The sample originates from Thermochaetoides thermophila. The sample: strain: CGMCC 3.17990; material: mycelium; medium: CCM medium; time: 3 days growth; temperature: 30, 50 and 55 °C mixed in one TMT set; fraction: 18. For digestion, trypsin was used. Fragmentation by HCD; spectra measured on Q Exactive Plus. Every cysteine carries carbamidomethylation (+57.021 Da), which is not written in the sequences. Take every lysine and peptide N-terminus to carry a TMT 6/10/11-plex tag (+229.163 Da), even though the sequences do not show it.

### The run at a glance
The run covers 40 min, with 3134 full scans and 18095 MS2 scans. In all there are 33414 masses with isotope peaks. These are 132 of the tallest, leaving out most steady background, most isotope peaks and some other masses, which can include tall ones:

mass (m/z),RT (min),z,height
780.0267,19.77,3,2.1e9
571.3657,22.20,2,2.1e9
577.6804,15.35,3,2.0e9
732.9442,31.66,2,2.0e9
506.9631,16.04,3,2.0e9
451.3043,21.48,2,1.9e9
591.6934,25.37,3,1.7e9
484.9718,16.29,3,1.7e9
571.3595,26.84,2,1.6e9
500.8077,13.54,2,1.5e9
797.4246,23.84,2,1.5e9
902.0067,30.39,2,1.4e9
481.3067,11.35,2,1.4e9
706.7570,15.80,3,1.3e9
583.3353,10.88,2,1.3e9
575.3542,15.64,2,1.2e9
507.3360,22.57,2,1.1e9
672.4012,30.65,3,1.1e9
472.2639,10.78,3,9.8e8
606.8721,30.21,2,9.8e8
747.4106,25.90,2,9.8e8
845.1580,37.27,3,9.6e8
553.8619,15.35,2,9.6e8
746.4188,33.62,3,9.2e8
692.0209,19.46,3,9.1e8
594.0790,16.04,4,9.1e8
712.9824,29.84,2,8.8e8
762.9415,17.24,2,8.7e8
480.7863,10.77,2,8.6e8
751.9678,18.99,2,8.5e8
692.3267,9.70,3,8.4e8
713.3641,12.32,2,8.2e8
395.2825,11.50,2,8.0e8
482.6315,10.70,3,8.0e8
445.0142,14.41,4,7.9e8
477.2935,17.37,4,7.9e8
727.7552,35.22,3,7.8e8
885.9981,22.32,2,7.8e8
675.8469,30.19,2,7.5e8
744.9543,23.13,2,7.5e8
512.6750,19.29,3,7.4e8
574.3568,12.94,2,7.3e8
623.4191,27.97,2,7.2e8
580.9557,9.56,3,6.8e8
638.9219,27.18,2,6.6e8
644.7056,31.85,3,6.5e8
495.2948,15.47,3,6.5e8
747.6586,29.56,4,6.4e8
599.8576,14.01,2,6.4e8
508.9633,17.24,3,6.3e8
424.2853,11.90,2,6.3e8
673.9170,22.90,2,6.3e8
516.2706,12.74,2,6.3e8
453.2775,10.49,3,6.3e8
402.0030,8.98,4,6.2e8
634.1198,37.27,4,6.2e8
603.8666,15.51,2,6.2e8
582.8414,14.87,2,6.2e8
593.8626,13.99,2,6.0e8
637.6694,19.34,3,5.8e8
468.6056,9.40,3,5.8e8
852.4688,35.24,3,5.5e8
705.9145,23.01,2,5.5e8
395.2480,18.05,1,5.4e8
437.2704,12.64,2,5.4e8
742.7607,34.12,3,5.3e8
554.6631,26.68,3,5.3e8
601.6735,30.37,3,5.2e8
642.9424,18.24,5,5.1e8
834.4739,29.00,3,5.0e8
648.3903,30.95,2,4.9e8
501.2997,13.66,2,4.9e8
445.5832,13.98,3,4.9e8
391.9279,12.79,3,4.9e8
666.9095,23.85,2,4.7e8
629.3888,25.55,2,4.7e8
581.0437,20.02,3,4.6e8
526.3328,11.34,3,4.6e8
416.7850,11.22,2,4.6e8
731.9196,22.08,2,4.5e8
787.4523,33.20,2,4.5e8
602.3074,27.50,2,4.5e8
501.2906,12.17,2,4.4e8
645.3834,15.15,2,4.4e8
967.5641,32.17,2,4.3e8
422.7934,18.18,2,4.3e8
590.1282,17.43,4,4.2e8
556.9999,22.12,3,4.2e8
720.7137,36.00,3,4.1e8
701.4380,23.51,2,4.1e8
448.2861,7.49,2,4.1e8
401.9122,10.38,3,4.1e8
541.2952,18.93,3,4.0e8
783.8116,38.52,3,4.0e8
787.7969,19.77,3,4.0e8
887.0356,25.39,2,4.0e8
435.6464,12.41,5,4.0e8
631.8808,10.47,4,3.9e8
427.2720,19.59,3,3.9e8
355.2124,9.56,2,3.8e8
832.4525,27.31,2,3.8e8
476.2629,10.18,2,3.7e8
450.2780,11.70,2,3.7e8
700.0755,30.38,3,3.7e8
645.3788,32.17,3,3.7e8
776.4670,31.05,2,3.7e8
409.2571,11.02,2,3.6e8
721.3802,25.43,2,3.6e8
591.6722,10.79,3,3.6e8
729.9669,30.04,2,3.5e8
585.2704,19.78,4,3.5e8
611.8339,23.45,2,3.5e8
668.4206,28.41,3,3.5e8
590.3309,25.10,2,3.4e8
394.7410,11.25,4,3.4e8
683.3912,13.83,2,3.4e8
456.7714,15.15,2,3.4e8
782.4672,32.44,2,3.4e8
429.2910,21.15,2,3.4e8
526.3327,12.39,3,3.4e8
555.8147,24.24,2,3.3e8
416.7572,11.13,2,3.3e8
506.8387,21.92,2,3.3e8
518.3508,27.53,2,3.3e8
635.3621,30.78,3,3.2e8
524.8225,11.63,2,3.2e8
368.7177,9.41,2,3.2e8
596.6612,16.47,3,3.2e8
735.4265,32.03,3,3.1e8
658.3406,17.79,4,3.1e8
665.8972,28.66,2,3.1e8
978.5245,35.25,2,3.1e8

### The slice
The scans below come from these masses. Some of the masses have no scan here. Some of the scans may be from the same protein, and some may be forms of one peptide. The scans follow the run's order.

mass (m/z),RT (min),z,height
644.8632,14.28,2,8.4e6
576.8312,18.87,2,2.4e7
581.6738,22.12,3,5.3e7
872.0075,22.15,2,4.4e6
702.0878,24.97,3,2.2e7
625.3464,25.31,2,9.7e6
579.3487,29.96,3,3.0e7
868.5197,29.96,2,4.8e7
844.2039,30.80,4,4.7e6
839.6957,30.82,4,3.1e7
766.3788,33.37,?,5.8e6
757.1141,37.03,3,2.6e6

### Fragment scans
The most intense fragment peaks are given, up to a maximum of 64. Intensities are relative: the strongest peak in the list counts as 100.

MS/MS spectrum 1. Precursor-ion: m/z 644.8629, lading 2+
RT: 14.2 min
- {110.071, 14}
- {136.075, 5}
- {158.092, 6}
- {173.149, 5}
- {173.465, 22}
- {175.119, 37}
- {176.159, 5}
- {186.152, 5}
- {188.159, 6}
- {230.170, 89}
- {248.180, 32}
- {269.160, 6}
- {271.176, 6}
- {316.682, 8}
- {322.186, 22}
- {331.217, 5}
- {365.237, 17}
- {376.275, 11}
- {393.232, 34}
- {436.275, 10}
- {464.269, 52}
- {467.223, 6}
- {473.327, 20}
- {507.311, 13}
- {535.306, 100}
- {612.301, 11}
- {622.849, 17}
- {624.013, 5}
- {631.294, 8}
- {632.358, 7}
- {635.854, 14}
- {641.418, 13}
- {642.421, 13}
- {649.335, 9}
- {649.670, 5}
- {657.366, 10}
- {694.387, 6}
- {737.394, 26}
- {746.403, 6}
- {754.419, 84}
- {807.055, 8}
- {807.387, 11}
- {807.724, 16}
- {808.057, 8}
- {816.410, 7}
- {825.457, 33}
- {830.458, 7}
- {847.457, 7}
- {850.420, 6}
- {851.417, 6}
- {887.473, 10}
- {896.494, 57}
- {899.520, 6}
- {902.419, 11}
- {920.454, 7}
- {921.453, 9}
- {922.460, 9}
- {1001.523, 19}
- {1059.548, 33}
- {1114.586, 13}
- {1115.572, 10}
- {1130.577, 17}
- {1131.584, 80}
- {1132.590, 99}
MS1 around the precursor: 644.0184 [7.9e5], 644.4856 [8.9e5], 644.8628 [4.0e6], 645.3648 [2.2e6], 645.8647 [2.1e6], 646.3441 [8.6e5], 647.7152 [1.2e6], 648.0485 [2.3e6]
Proposed sequence: YAAPPTGNLR
Probability: 99%
Could also be: none
Peak labels: {"175.119": "y1 +R", "657.366": "y6", "754.419": "y7 +P", "825.457": "y8 +A", "896.494": "y9 +A", "393.232": "b1 +Y", "464.269": "b2 +A", "535.306": "b3 +A", "632.358": "b4 +P", "830.458": "b6 +PT", "887.473": "b7 +G", "1001.523": "b8 +N", "158.092": "y1-NH3", "271.176": "y2-NH3", "737.394": "y7-NH3", "365.237": "a1", "436.275": "a2", "507.311": "a3", "635.854": "precursor-H2O++", "467.223": "int PPTGN", "136.075": "imm Y", "230.170": "cleaved tag"}

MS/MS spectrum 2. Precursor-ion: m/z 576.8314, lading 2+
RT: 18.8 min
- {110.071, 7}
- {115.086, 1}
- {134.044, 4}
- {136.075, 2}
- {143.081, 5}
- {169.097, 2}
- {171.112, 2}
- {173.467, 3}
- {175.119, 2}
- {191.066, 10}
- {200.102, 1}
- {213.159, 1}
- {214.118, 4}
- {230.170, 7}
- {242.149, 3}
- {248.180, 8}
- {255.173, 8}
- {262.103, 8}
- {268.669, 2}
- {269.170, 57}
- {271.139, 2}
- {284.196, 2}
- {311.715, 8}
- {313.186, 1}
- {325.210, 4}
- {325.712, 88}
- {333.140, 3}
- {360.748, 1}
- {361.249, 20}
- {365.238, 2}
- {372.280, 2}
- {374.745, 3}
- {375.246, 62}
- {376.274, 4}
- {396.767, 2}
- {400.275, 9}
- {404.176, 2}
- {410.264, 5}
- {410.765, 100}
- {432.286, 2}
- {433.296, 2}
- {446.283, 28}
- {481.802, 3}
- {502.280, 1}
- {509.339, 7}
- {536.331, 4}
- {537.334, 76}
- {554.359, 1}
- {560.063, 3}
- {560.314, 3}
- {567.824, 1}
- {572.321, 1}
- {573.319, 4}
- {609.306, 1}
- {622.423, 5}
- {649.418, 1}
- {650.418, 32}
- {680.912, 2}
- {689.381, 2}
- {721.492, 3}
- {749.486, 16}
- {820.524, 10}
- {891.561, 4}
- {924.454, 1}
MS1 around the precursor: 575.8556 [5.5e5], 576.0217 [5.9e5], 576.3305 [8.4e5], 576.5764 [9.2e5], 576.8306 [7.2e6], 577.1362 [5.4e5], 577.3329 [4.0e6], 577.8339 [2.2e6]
Proposed sequence: GLHLVAAAGD
Probability: 99%
Could also be: none
Peak labels: {"134.044": "y1 +D", "191.066": "y2 +G", "262.103": "y3 +A", "333.140": "y4 +A", "404.176": "y5 +A", "400.275": "b2 +GL", "537.334": "b3 +H", "650.418": "b4 +L", "749.486": "b5 +V", "375.246": "b5++", "820.524": "b6 +A", "410.765": "b6++", "891.561": "b7 +A", "446.283": "b7++", "481.802": "b8++ +A", "372.280": "a2", "509.339": "a3", "622.423": "a4", "721.492": "a5", "567.824": "precursor-H2O++", "115.086": "int AA-CO", "143.081": "int AA", "171.112": "int VA", "200.102": "int AAG", "213.159": "int LV", "214.118": "int AAA", "242.149": "int VAA", "271.139": "int AAAG", "284.196": "int LVA", "313.186": "int VAAA", "110.071": "imm H", "230.170": "cleaved tag"}

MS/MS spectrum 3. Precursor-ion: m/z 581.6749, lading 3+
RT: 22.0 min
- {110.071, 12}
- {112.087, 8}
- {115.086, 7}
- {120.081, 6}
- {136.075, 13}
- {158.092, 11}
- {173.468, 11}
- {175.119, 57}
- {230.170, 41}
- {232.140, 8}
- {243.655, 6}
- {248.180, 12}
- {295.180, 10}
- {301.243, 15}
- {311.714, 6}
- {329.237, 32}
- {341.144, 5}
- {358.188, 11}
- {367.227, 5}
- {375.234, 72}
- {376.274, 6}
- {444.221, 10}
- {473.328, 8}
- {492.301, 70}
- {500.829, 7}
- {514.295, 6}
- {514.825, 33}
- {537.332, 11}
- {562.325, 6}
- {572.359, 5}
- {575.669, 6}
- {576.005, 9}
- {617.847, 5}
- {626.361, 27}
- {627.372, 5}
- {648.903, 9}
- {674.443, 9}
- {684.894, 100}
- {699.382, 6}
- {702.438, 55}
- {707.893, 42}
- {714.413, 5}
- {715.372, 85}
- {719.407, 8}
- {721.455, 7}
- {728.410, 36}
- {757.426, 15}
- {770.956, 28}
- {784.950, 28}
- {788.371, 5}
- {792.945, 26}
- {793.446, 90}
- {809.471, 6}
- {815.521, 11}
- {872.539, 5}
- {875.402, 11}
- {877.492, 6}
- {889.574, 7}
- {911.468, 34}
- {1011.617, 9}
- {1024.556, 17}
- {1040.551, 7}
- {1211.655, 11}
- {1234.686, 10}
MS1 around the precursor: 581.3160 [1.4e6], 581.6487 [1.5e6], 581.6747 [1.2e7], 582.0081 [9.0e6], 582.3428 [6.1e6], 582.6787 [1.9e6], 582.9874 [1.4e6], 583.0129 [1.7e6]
Proposed sequence: VYPLLGRPQDSLR
Probability: 99%
Could also be: none
Peak labels: {"175.119": "y1 +R", "375.234": "y3 +SL", "715.372": "y6 +PQD", "358.188": "y6++", "626.361": "y11++", "707.893": "y12++ +Y", "329.237": "b1 +V", "492.301": "b2 +Y", "702.438": "b4 +PL", "815.521": "b5 +L", "872.539": "b6 +G", "514.825": "b7++ +R", "684.894": "b10++ +PQD", "728.410": "b11++ +S", "784.950": "b12++ +L", "158.092": "y1-NH3", "911.468": "y8-NH3", "1024.556": "y9-NH3", "1234.686": "y11-NH3", "617.847": "y11-NH3++", "699.382": "y12-NH3++", "1011.617": "b7-NH3", "719.407": "b11-H2O++", "301.243": "a1", "674.443": "a4", "575.669": "precursor-H2O+++", "341.144": "int PQD", "112.087": "imm R-NH3", "136.075": "imm Y", "230.170": "cleaved tag", "576.005": "precursor-H2O+++ iso1"}

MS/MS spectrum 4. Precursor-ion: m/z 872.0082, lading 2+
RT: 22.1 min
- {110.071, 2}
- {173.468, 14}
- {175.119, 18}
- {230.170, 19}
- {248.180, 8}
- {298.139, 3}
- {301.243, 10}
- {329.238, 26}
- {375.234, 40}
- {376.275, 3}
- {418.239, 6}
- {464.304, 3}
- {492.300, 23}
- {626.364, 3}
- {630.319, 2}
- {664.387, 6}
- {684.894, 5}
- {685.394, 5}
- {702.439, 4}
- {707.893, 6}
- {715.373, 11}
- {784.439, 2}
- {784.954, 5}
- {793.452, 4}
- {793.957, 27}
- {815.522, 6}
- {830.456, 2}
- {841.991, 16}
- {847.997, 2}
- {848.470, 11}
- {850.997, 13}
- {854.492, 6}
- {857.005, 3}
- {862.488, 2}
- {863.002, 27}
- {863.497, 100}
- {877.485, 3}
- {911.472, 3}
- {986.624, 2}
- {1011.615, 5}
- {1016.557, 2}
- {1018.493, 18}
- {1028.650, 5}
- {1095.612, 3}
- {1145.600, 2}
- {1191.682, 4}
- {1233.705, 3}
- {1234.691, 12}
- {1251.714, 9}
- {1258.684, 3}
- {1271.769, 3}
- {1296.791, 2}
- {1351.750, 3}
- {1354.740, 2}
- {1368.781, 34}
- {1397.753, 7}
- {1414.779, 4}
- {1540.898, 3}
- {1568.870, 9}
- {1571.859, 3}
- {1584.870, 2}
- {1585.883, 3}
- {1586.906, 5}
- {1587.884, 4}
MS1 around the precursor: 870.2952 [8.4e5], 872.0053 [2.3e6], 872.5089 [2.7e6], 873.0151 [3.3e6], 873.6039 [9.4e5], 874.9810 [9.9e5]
The same neutral mass as scan 3, at another charge and at about the same time. Recurring here: scan 3's b5, b10++, b12++, y1, y3, y6, y11++ and y12++.
Proposed sequence: VYPLLGRPQDSLR
Probability: 99%
Could also be: none
Peak labels: {"175.119": "y1 +R", "375.234": "y3 +SL", "715.373": "y6 +PQD", "1251.714": "y11", "626.364": "y11++", "1414.779": "y12 +Y", "707.893": "y12++", "329.238": "b1 +V", "492.300": "b2 +Y", "702.439": "b4 +PL", "815.522": "b5 +L", "1028.650": "b7 +GR", "1368.781": "b10 +PQD", "684.894": "b10++", "784.954": "b12++ +SL", "911.472": "y8-NH3", "1233.705": "y11-H2O", "1234.691": "y11-NH3", "1397.753": "y12-NH3", "1011.615": "b7-NH3", "1351.750": "b10-NH3", "301.243": "a1", "464.304": "a2", "863.002": "precursor-H2O++", "863.497": "precursor-NH3++", "230.170": "cleaved tag", "685.394": "b10++ iso1"}

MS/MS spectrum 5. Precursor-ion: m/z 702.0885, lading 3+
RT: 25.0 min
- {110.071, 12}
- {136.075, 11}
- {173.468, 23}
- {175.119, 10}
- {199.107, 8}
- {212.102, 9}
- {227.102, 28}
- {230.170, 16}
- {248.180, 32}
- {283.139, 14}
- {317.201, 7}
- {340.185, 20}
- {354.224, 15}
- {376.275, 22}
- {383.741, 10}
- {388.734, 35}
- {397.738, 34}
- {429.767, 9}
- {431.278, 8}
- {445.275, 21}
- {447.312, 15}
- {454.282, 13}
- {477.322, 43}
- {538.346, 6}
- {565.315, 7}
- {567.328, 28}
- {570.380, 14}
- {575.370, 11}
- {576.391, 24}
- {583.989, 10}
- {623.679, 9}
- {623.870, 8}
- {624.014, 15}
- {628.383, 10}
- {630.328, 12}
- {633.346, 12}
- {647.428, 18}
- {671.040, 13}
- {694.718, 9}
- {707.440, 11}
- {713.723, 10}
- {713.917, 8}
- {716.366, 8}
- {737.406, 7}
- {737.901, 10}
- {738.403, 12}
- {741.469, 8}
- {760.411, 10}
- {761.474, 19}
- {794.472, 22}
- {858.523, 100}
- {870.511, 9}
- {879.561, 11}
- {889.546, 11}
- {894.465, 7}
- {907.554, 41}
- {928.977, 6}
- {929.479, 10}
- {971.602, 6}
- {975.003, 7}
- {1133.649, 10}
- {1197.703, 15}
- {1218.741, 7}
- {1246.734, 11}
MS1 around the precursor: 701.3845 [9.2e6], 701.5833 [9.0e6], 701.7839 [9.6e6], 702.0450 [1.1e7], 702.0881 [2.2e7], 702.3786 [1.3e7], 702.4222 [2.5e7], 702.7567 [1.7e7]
Proposed sequence: IGLGHSLPELPNAVTK
Probability: 99%
Could also be: none
Peak labels: {"376.275": "y1 +K", "477.322": "y2 +T", "576.391": "y3 +V", "647.428": "y4 +A", "761.474": "y5 +N", "858.523": "y6 +P", "429.767": "y6++", "971.602": "y7 +L", "1197.703": "y9 +PE", "570.380": "b4", "707.440": "b5 +H", "354.224": "b5++", "794.472": "b6 +S", "397.738": "b6++", "907.554": "b7 +L", "454.282": "b7++", "1133.649": "b9 +PE", "567.328": "b9++", "1246.734": "b10 +L", "623.870": "b10++", "388.734": "b6-H2O++", "889.546": "b7-H2O", "445.275": "b7-H2O++", "879.561": "a7", "1218.741": "a10", "199.107": "int PE-CO", "212.102": "int PN", "227.102": "int PE", "283.139": "int PNA", "340.185": "int LPE", "110.071": "imm H", "230.170": "cleaved tag"}

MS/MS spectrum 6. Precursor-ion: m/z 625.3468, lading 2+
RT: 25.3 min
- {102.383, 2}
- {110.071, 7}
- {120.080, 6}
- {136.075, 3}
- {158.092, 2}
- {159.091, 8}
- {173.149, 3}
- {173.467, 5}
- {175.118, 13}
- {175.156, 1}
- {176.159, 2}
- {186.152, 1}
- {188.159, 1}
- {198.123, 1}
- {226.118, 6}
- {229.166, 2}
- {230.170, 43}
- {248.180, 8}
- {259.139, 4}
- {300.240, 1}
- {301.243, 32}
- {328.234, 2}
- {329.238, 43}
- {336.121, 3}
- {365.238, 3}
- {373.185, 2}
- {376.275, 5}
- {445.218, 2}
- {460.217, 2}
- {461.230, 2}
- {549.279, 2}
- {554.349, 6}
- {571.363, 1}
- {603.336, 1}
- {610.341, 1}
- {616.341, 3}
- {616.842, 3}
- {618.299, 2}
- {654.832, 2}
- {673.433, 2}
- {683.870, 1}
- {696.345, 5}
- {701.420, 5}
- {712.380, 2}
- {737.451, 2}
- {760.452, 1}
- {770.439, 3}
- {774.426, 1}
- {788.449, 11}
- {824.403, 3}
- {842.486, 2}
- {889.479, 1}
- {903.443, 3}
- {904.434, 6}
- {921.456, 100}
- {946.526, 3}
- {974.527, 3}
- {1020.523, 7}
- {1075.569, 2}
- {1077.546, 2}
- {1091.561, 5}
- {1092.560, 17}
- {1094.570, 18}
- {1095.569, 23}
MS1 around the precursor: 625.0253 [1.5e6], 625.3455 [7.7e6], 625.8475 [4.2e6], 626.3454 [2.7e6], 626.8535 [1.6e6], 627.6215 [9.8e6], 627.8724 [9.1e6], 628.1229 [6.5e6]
Proposed sequence: VPQFSWTR
Probability: 99%
Could also be: none
Peak labels: {"175.118": "y1 +R", "549.279": "y4 +SWT", "696.345": "y5 +F", "824.403": "y6 +Q", "921.456": "y7 +P", "461.230": "y7++", "329.238": "b1 +V", "554.349": "b3 +PQ", "701.420": "b4 +F", "788.449": "b5 +S", "974.527": "b6 +W", "1075.569": "b7 +T", "158.092": "y1-NH3", "259.139": "y2-NH3", "445.218": "y3-NH3", "903.443": "y7-H2O", "904.434": "y7-NH3", "770.439": "b5-H2O", "301.243": "a1", "760.452": "a5", "946.526": "a6", "616.341": "precursor-H2O++", "198.123": "int PQ-CO", "226.118": "int PQ", "373.185": "int PQF", "460.217": "int PQFS", "120.080": "imm F", "159.091": "imm W", "230.170": "cleaved tag", "616.842": "precursor-H2O++ iso1"}

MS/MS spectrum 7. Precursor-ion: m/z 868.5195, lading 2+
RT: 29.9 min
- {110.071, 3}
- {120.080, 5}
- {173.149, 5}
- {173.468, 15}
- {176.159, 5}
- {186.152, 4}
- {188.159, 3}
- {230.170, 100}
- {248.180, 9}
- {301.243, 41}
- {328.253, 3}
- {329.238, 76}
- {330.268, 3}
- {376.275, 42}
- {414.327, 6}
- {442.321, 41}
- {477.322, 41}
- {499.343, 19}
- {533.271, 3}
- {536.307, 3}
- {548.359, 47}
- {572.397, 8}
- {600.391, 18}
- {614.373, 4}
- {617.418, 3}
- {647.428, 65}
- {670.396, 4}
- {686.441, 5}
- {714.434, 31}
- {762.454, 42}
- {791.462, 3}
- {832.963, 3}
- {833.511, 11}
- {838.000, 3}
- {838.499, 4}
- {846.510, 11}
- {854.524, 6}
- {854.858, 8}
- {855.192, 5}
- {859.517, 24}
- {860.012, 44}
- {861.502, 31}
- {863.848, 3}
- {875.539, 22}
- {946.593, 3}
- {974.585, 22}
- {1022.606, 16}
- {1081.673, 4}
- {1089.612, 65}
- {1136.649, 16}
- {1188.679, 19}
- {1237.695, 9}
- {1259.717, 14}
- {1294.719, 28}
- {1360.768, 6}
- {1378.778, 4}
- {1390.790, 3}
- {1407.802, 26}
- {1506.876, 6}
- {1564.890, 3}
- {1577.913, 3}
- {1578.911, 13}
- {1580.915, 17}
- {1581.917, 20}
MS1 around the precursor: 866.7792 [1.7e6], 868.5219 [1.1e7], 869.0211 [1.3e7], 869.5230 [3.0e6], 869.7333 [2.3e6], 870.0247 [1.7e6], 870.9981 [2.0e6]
Proposed sequence: VLGTNFIDVATK
Probability: 99%
Could also be: none
Peak labels: {"376.275": "y1 +K", "477.322": "y2 +T", "548.359": "y3 +A", "647.428": "y4 +V", "762.454": "y5 +D", "875.539": "y6 +I", "1022.606": "y7 +F", "1136.649": "y8 +N", "1237.695": "y9 +T", "1294.719": "y10 +G", "1407.802": "y11 +L", "329.238": "b1 +V", "442.321": "b2 +L", "499.343": "b3 +G", "600.391": "b4 +T", "714.434": "b5 +N", "861.502": "b6 +F", "974.585": "b7 +I", "1089.612": "b8 +D", "1188.679": "b9 +V", "1259.717": "b10 +A", "1360.768": "b11 +T", "301.243": "a1", "414.327": "a2", "572.397": "a4", "686.441": "a5", "833.511": "a6", "946.593": "a7", "859.517": "precursor-H2O++", "860.012": "precursor-NH3++", "120.080": "imm F", "230.170": "cleaved tag"}

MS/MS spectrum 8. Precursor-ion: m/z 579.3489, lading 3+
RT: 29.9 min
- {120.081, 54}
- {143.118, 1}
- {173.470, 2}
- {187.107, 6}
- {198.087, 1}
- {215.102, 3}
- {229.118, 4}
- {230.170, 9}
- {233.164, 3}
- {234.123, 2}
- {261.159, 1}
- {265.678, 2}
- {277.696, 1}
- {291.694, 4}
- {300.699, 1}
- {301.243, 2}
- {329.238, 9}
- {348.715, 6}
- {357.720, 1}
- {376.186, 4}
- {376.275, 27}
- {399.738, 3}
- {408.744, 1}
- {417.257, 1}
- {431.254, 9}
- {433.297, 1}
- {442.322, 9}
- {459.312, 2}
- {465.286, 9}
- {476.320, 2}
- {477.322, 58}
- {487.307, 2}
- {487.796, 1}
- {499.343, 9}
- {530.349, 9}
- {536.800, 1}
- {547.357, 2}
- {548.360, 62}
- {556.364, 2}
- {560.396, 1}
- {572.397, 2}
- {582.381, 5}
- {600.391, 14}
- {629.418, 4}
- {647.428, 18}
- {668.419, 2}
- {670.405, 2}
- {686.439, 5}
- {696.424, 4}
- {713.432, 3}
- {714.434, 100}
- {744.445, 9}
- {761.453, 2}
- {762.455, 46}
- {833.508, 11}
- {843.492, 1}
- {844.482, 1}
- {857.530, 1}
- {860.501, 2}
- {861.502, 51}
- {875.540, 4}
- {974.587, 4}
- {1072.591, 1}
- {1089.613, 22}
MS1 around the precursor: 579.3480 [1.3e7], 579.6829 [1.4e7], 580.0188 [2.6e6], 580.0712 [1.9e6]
Same neutral mass as scan 7, at another charge and at about the same time. The peaks in common include that scan's b7, b8, y1, y2, y3, y4, y5 and y6.
Proposed sequence: VLGTNFIDVATK
Probability: 99%
Could also be: none
Peak labels: {"376.275": "y1 +K", "477.322": "y2 +T", "548.360": "y3 +A", "647.428": "y4 +V", "762.455": "y5 +D", "875.540": "y6 +I", "329.238": "b1 +V", "442.322": "b2 +L", "499.343": "b3 +G", "600.391": "b4 +T", "714.434": "b5 +N", "861.502": "b6 +F", "974.587": "b7 +I", "1089.613": "b8 +D", "459.312": "y2-H2O", "530.349": "y3-H2O", "265.678": "y3-H2O++", "629.418": "y4-H2O", "744.445": "y5-H2O", "857.530": "y6-H2O", "582.381": "b4-H2O", "696.424": "b5-H2O", "843.492": "b6-H2O", "844.482": "b6-NH3", "1072.591": "b8-NH3", "301.243": "a1", "572.397": "a4", "686.439": "a5", "833.508": "a6", "187.107": "int DV-CO", "215.102": "int DV", "229.118": "int ID", "233.164": "int FI-CO", "261.159": "int FI", "376.186": "int FID", "120.081": "imm F", "230.170": "cleaved tag"}

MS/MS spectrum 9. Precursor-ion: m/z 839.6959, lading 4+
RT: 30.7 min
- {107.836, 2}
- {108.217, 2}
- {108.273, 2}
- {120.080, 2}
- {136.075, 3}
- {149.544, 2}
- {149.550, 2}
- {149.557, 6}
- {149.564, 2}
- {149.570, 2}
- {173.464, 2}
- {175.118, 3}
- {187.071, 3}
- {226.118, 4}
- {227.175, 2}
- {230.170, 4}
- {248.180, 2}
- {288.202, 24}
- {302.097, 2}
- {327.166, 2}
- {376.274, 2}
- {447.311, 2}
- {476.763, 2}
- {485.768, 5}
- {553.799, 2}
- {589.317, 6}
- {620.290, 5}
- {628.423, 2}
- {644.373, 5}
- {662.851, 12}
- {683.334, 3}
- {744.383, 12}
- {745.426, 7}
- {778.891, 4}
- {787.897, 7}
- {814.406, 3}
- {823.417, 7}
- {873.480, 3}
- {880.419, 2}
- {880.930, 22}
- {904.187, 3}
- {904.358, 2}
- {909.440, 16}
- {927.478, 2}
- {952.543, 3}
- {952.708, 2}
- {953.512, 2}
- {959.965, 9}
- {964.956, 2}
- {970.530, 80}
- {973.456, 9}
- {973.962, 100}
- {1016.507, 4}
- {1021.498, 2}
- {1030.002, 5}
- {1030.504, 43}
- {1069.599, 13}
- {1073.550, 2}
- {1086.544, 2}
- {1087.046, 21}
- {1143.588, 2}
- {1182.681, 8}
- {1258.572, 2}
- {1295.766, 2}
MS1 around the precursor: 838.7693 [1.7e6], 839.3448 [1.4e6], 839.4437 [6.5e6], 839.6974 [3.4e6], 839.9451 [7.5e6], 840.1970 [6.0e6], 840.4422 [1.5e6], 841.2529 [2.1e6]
Proposed sequence: SMGDKEAFYSADGEILIVPQTGALDIR as its M+1 isotope
Probability: 99%
Could also be: none
Peak labels: {"175.118": "y1 +R", "288.202": "y2 +I", "644.373": "y6", "745.426": "y7 +T", "873.480": "y8 +Q", "970.530": "y9 +P", "485.768": "y9++", "1069.599": "y10 +V", "1182.681": "y11 +I", "1295.766": "y12 +L", "620.290": "b4", "553.799": "b6++ +KE", "589.317": "b7++ +A", "662.851": "b8++ +F", "744.383": "b9++ +Y", "787.897": "b10++ +S", "823.417": "b11++ +A", "880.930": "b12++ +D", "909.440": "b13++ +G", "973.962": "b14++ +E", "1030.504": "b15++ +I", "1087.046": "b16++ +L", "1143.588": "b17++ +I", "953.512": "y9-NH3", "476.763": "y9-H2O++", "778.891": "b10-H2O++", "814.406": "b11-H2O++", "964.956": "b14-H2O++", "1021.498": "b15-H2O++", "187.071": "int AD", "226.118": "int PQ", "227.175": "int IL", "302.097": "int DGE", "327.166": "int PQT", "120.080": "imm F", "136.075": "imm Y", "230.170": "cleaved tag"}

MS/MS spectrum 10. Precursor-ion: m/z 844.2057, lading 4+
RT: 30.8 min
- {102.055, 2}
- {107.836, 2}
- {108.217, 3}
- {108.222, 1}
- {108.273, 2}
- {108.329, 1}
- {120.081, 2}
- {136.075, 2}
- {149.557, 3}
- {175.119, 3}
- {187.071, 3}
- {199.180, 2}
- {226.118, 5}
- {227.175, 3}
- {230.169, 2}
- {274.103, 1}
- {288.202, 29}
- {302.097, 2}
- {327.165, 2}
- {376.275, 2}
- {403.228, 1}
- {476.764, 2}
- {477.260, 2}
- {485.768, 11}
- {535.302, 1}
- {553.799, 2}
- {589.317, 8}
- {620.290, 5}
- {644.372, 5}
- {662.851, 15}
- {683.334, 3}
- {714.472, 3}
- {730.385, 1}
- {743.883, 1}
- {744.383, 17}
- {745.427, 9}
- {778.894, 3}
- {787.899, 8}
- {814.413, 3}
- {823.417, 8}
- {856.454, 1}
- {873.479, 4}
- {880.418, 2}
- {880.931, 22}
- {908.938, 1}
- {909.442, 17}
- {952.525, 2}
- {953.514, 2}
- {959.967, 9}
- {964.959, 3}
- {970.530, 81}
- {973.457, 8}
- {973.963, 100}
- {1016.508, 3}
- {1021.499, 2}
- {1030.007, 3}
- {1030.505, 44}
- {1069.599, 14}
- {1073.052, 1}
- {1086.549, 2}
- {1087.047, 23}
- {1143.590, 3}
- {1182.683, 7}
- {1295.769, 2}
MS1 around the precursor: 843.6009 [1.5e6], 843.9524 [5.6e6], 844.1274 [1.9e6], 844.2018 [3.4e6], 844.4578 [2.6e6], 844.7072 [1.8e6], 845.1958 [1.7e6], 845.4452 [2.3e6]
Proposed sequence: SM(+15.99)GDKEAFYSADGEILIVPQTGALDIR as its M+3 isotope
Probability: 55%
Could also be: SMGDKEAFYSADGEILIVP(+15.99)QTGALDIR as its M+3 isotope, 35%
Localization is not certain.
Peak labels under the best match: {"175.119": "y1 +R", "288.202": "y2 +I", "403.228": "y3 +D", "644.372": "y6 +GAL", "873.479": "y8 +QT", "970.530": "y9 +P", "485.768": "y9++", "1069.599": "y10 +V", "535.302": "y10++", "1182.683": "y11 +I", "1295.769": "y12 +L", "856.454": "y8-NH3", "952.525": "y9-H2O", "476.764": "y9-H2O++", "477.260": "y9-NH3++", "880.418": "b12-NH3++", "274.103": "int SAD", "302.097": "int DGE", "327.165": "int PQT", "102.055": "imm E", "120.081": "imm F", "136.075": "imm Y", "230.169": "cleaved tag"}

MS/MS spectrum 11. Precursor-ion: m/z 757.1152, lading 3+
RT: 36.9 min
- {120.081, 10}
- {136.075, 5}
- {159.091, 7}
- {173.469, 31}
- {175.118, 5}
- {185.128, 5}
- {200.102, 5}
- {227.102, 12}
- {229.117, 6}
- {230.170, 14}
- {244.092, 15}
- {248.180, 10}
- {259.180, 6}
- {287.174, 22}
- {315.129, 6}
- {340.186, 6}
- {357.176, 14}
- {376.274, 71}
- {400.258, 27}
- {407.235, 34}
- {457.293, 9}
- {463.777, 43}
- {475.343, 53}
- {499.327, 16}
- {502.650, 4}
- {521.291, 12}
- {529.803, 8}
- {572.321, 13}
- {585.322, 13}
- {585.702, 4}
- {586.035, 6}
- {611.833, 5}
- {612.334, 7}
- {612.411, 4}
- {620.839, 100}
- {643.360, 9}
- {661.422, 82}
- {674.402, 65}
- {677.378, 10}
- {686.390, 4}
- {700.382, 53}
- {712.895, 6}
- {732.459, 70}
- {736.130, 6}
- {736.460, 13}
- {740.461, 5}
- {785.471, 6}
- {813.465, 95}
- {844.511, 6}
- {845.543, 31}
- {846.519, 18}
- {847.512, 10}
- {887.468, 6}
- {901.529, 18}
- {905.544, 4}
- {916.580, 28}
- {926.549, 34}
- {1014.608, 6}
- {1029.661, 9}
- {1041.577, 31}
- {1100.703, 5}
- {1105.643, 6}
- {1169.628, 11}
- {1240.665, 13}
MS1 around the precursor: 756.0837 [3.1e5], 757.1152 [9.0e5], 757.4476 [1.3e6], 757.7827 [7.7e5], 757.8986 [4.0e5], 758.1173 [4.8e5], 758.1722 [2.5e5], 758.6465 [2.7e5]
Proposed sequence: GAVN(+0.98)AGLLDQALALAWVK
Probability: 99%
Could also be: none
Peak labels: {"376.274": "y1 +K", "475.343": "y2 +V", "661.422": "y3 +W", "732.459": "y4 +A", "845.543": "y5 +L", "916.580": "y6 +A", "1029.661": "y7 +L", "1100.703": "y8 +A", "457.293": "b3 +GAV", "572.321": "b4 +N(+0.98)", "643.360": "b5 +A", "700.382": "b6 +G", "813.465": "b7 +L", "926.549": "b8 +L", "1041.577": "b9 +D", "1169.628": "b10 +Q", "1240.665": "b11 +A", "785.471": "a7", "185.128": "int AL", "200.102": "int QA", "229.117": "int LD", "244.092": "int DQ", "315.129": "int DQA", "357.176": "int LDQ", "159.091": "imm W", "230.170": "cleaved tag"}

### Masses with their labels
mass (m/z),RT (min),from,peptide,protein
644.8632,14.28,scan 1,YAAPPTGNLR,Carboxylic ester hydrolase (G0S4V4)
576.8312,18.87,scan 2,GLHLVAAAGD,"homogentisate 1,2-dioxygenase (G0S946)"
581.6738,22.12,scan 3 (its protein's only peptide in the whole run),VYPLLGRPQDSLR,Glutaminase-like protein (G0SE26) (rests on one peptide)
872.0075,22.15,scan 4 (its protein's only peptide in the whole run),VYPLLGRPQDSLR,Glutaminase-like protein (G0SE26) (rests on one peptide)
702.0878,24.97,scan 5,IGLGHSLPELPNAVTK,"Carbamoyl phosphate synthase arginine-specific large chain, mitochondrial (G0S0B3)"
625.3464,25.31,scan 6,VPQFSWTR,"Carbamoyl phosphate synthase arginine-specific large chain, mitochondrial (G0S0B3)"
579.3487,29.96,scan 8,VLGTNFIDVATK,"Carbamoyl phosphate synthase arginine-specific large chain, mitochondrial (G0S0B3)"
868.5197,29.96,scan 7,VLGTNFIDVATK,"Carbamoyl phosphate synthase arginine-specific large chain, mitochondrial (G0S0B3)"
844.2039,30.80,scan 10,SM(+15.99)GDKEAFYSADGEILIVPQTGALDIR as its M+3 isotope (site uncertain),"homogentisate 1,2-dioxygenase (G0S946)"
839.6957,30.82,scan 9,SMGDKEAFYSADGEILIVPQTGALDIR as its M+1 isotope,"homogentisate 1,2-dioxygenase (G0S946)"
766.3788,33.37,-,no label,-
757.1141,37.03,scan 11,GAVN(+0.98)AGLLDQALALAWVK,Carboxylic ester hydrolase (G0S4V4)

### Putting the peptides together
- Scans 1 and 11: 2 peptides of Carboxylic ester hydrolase (CTHT_0031800, G0S4V4, Chaetomium thermophilum). These scans cover residues 96-105 and 218-235 of its 627 residues.
- Scans 2, 9 and 10: 2 peptides of homogentisate 1,2-dioxygenase (CTHT_0044520, G0S946, Chaetomium thermophilum). These scans cover residues 125-134 and 151-177 of its 471 residues.
- Scans 5, 6, 7 and 8: 3 peptides of Carbamoyl phosphate synthase arginine-specific large chain, mitochondrial (CTHT_0009410, G0S0B3, Chaetomium thermophilum). These scans cover residues 407-422, 1083-1094 and 1119-1126 of its 1314 residues.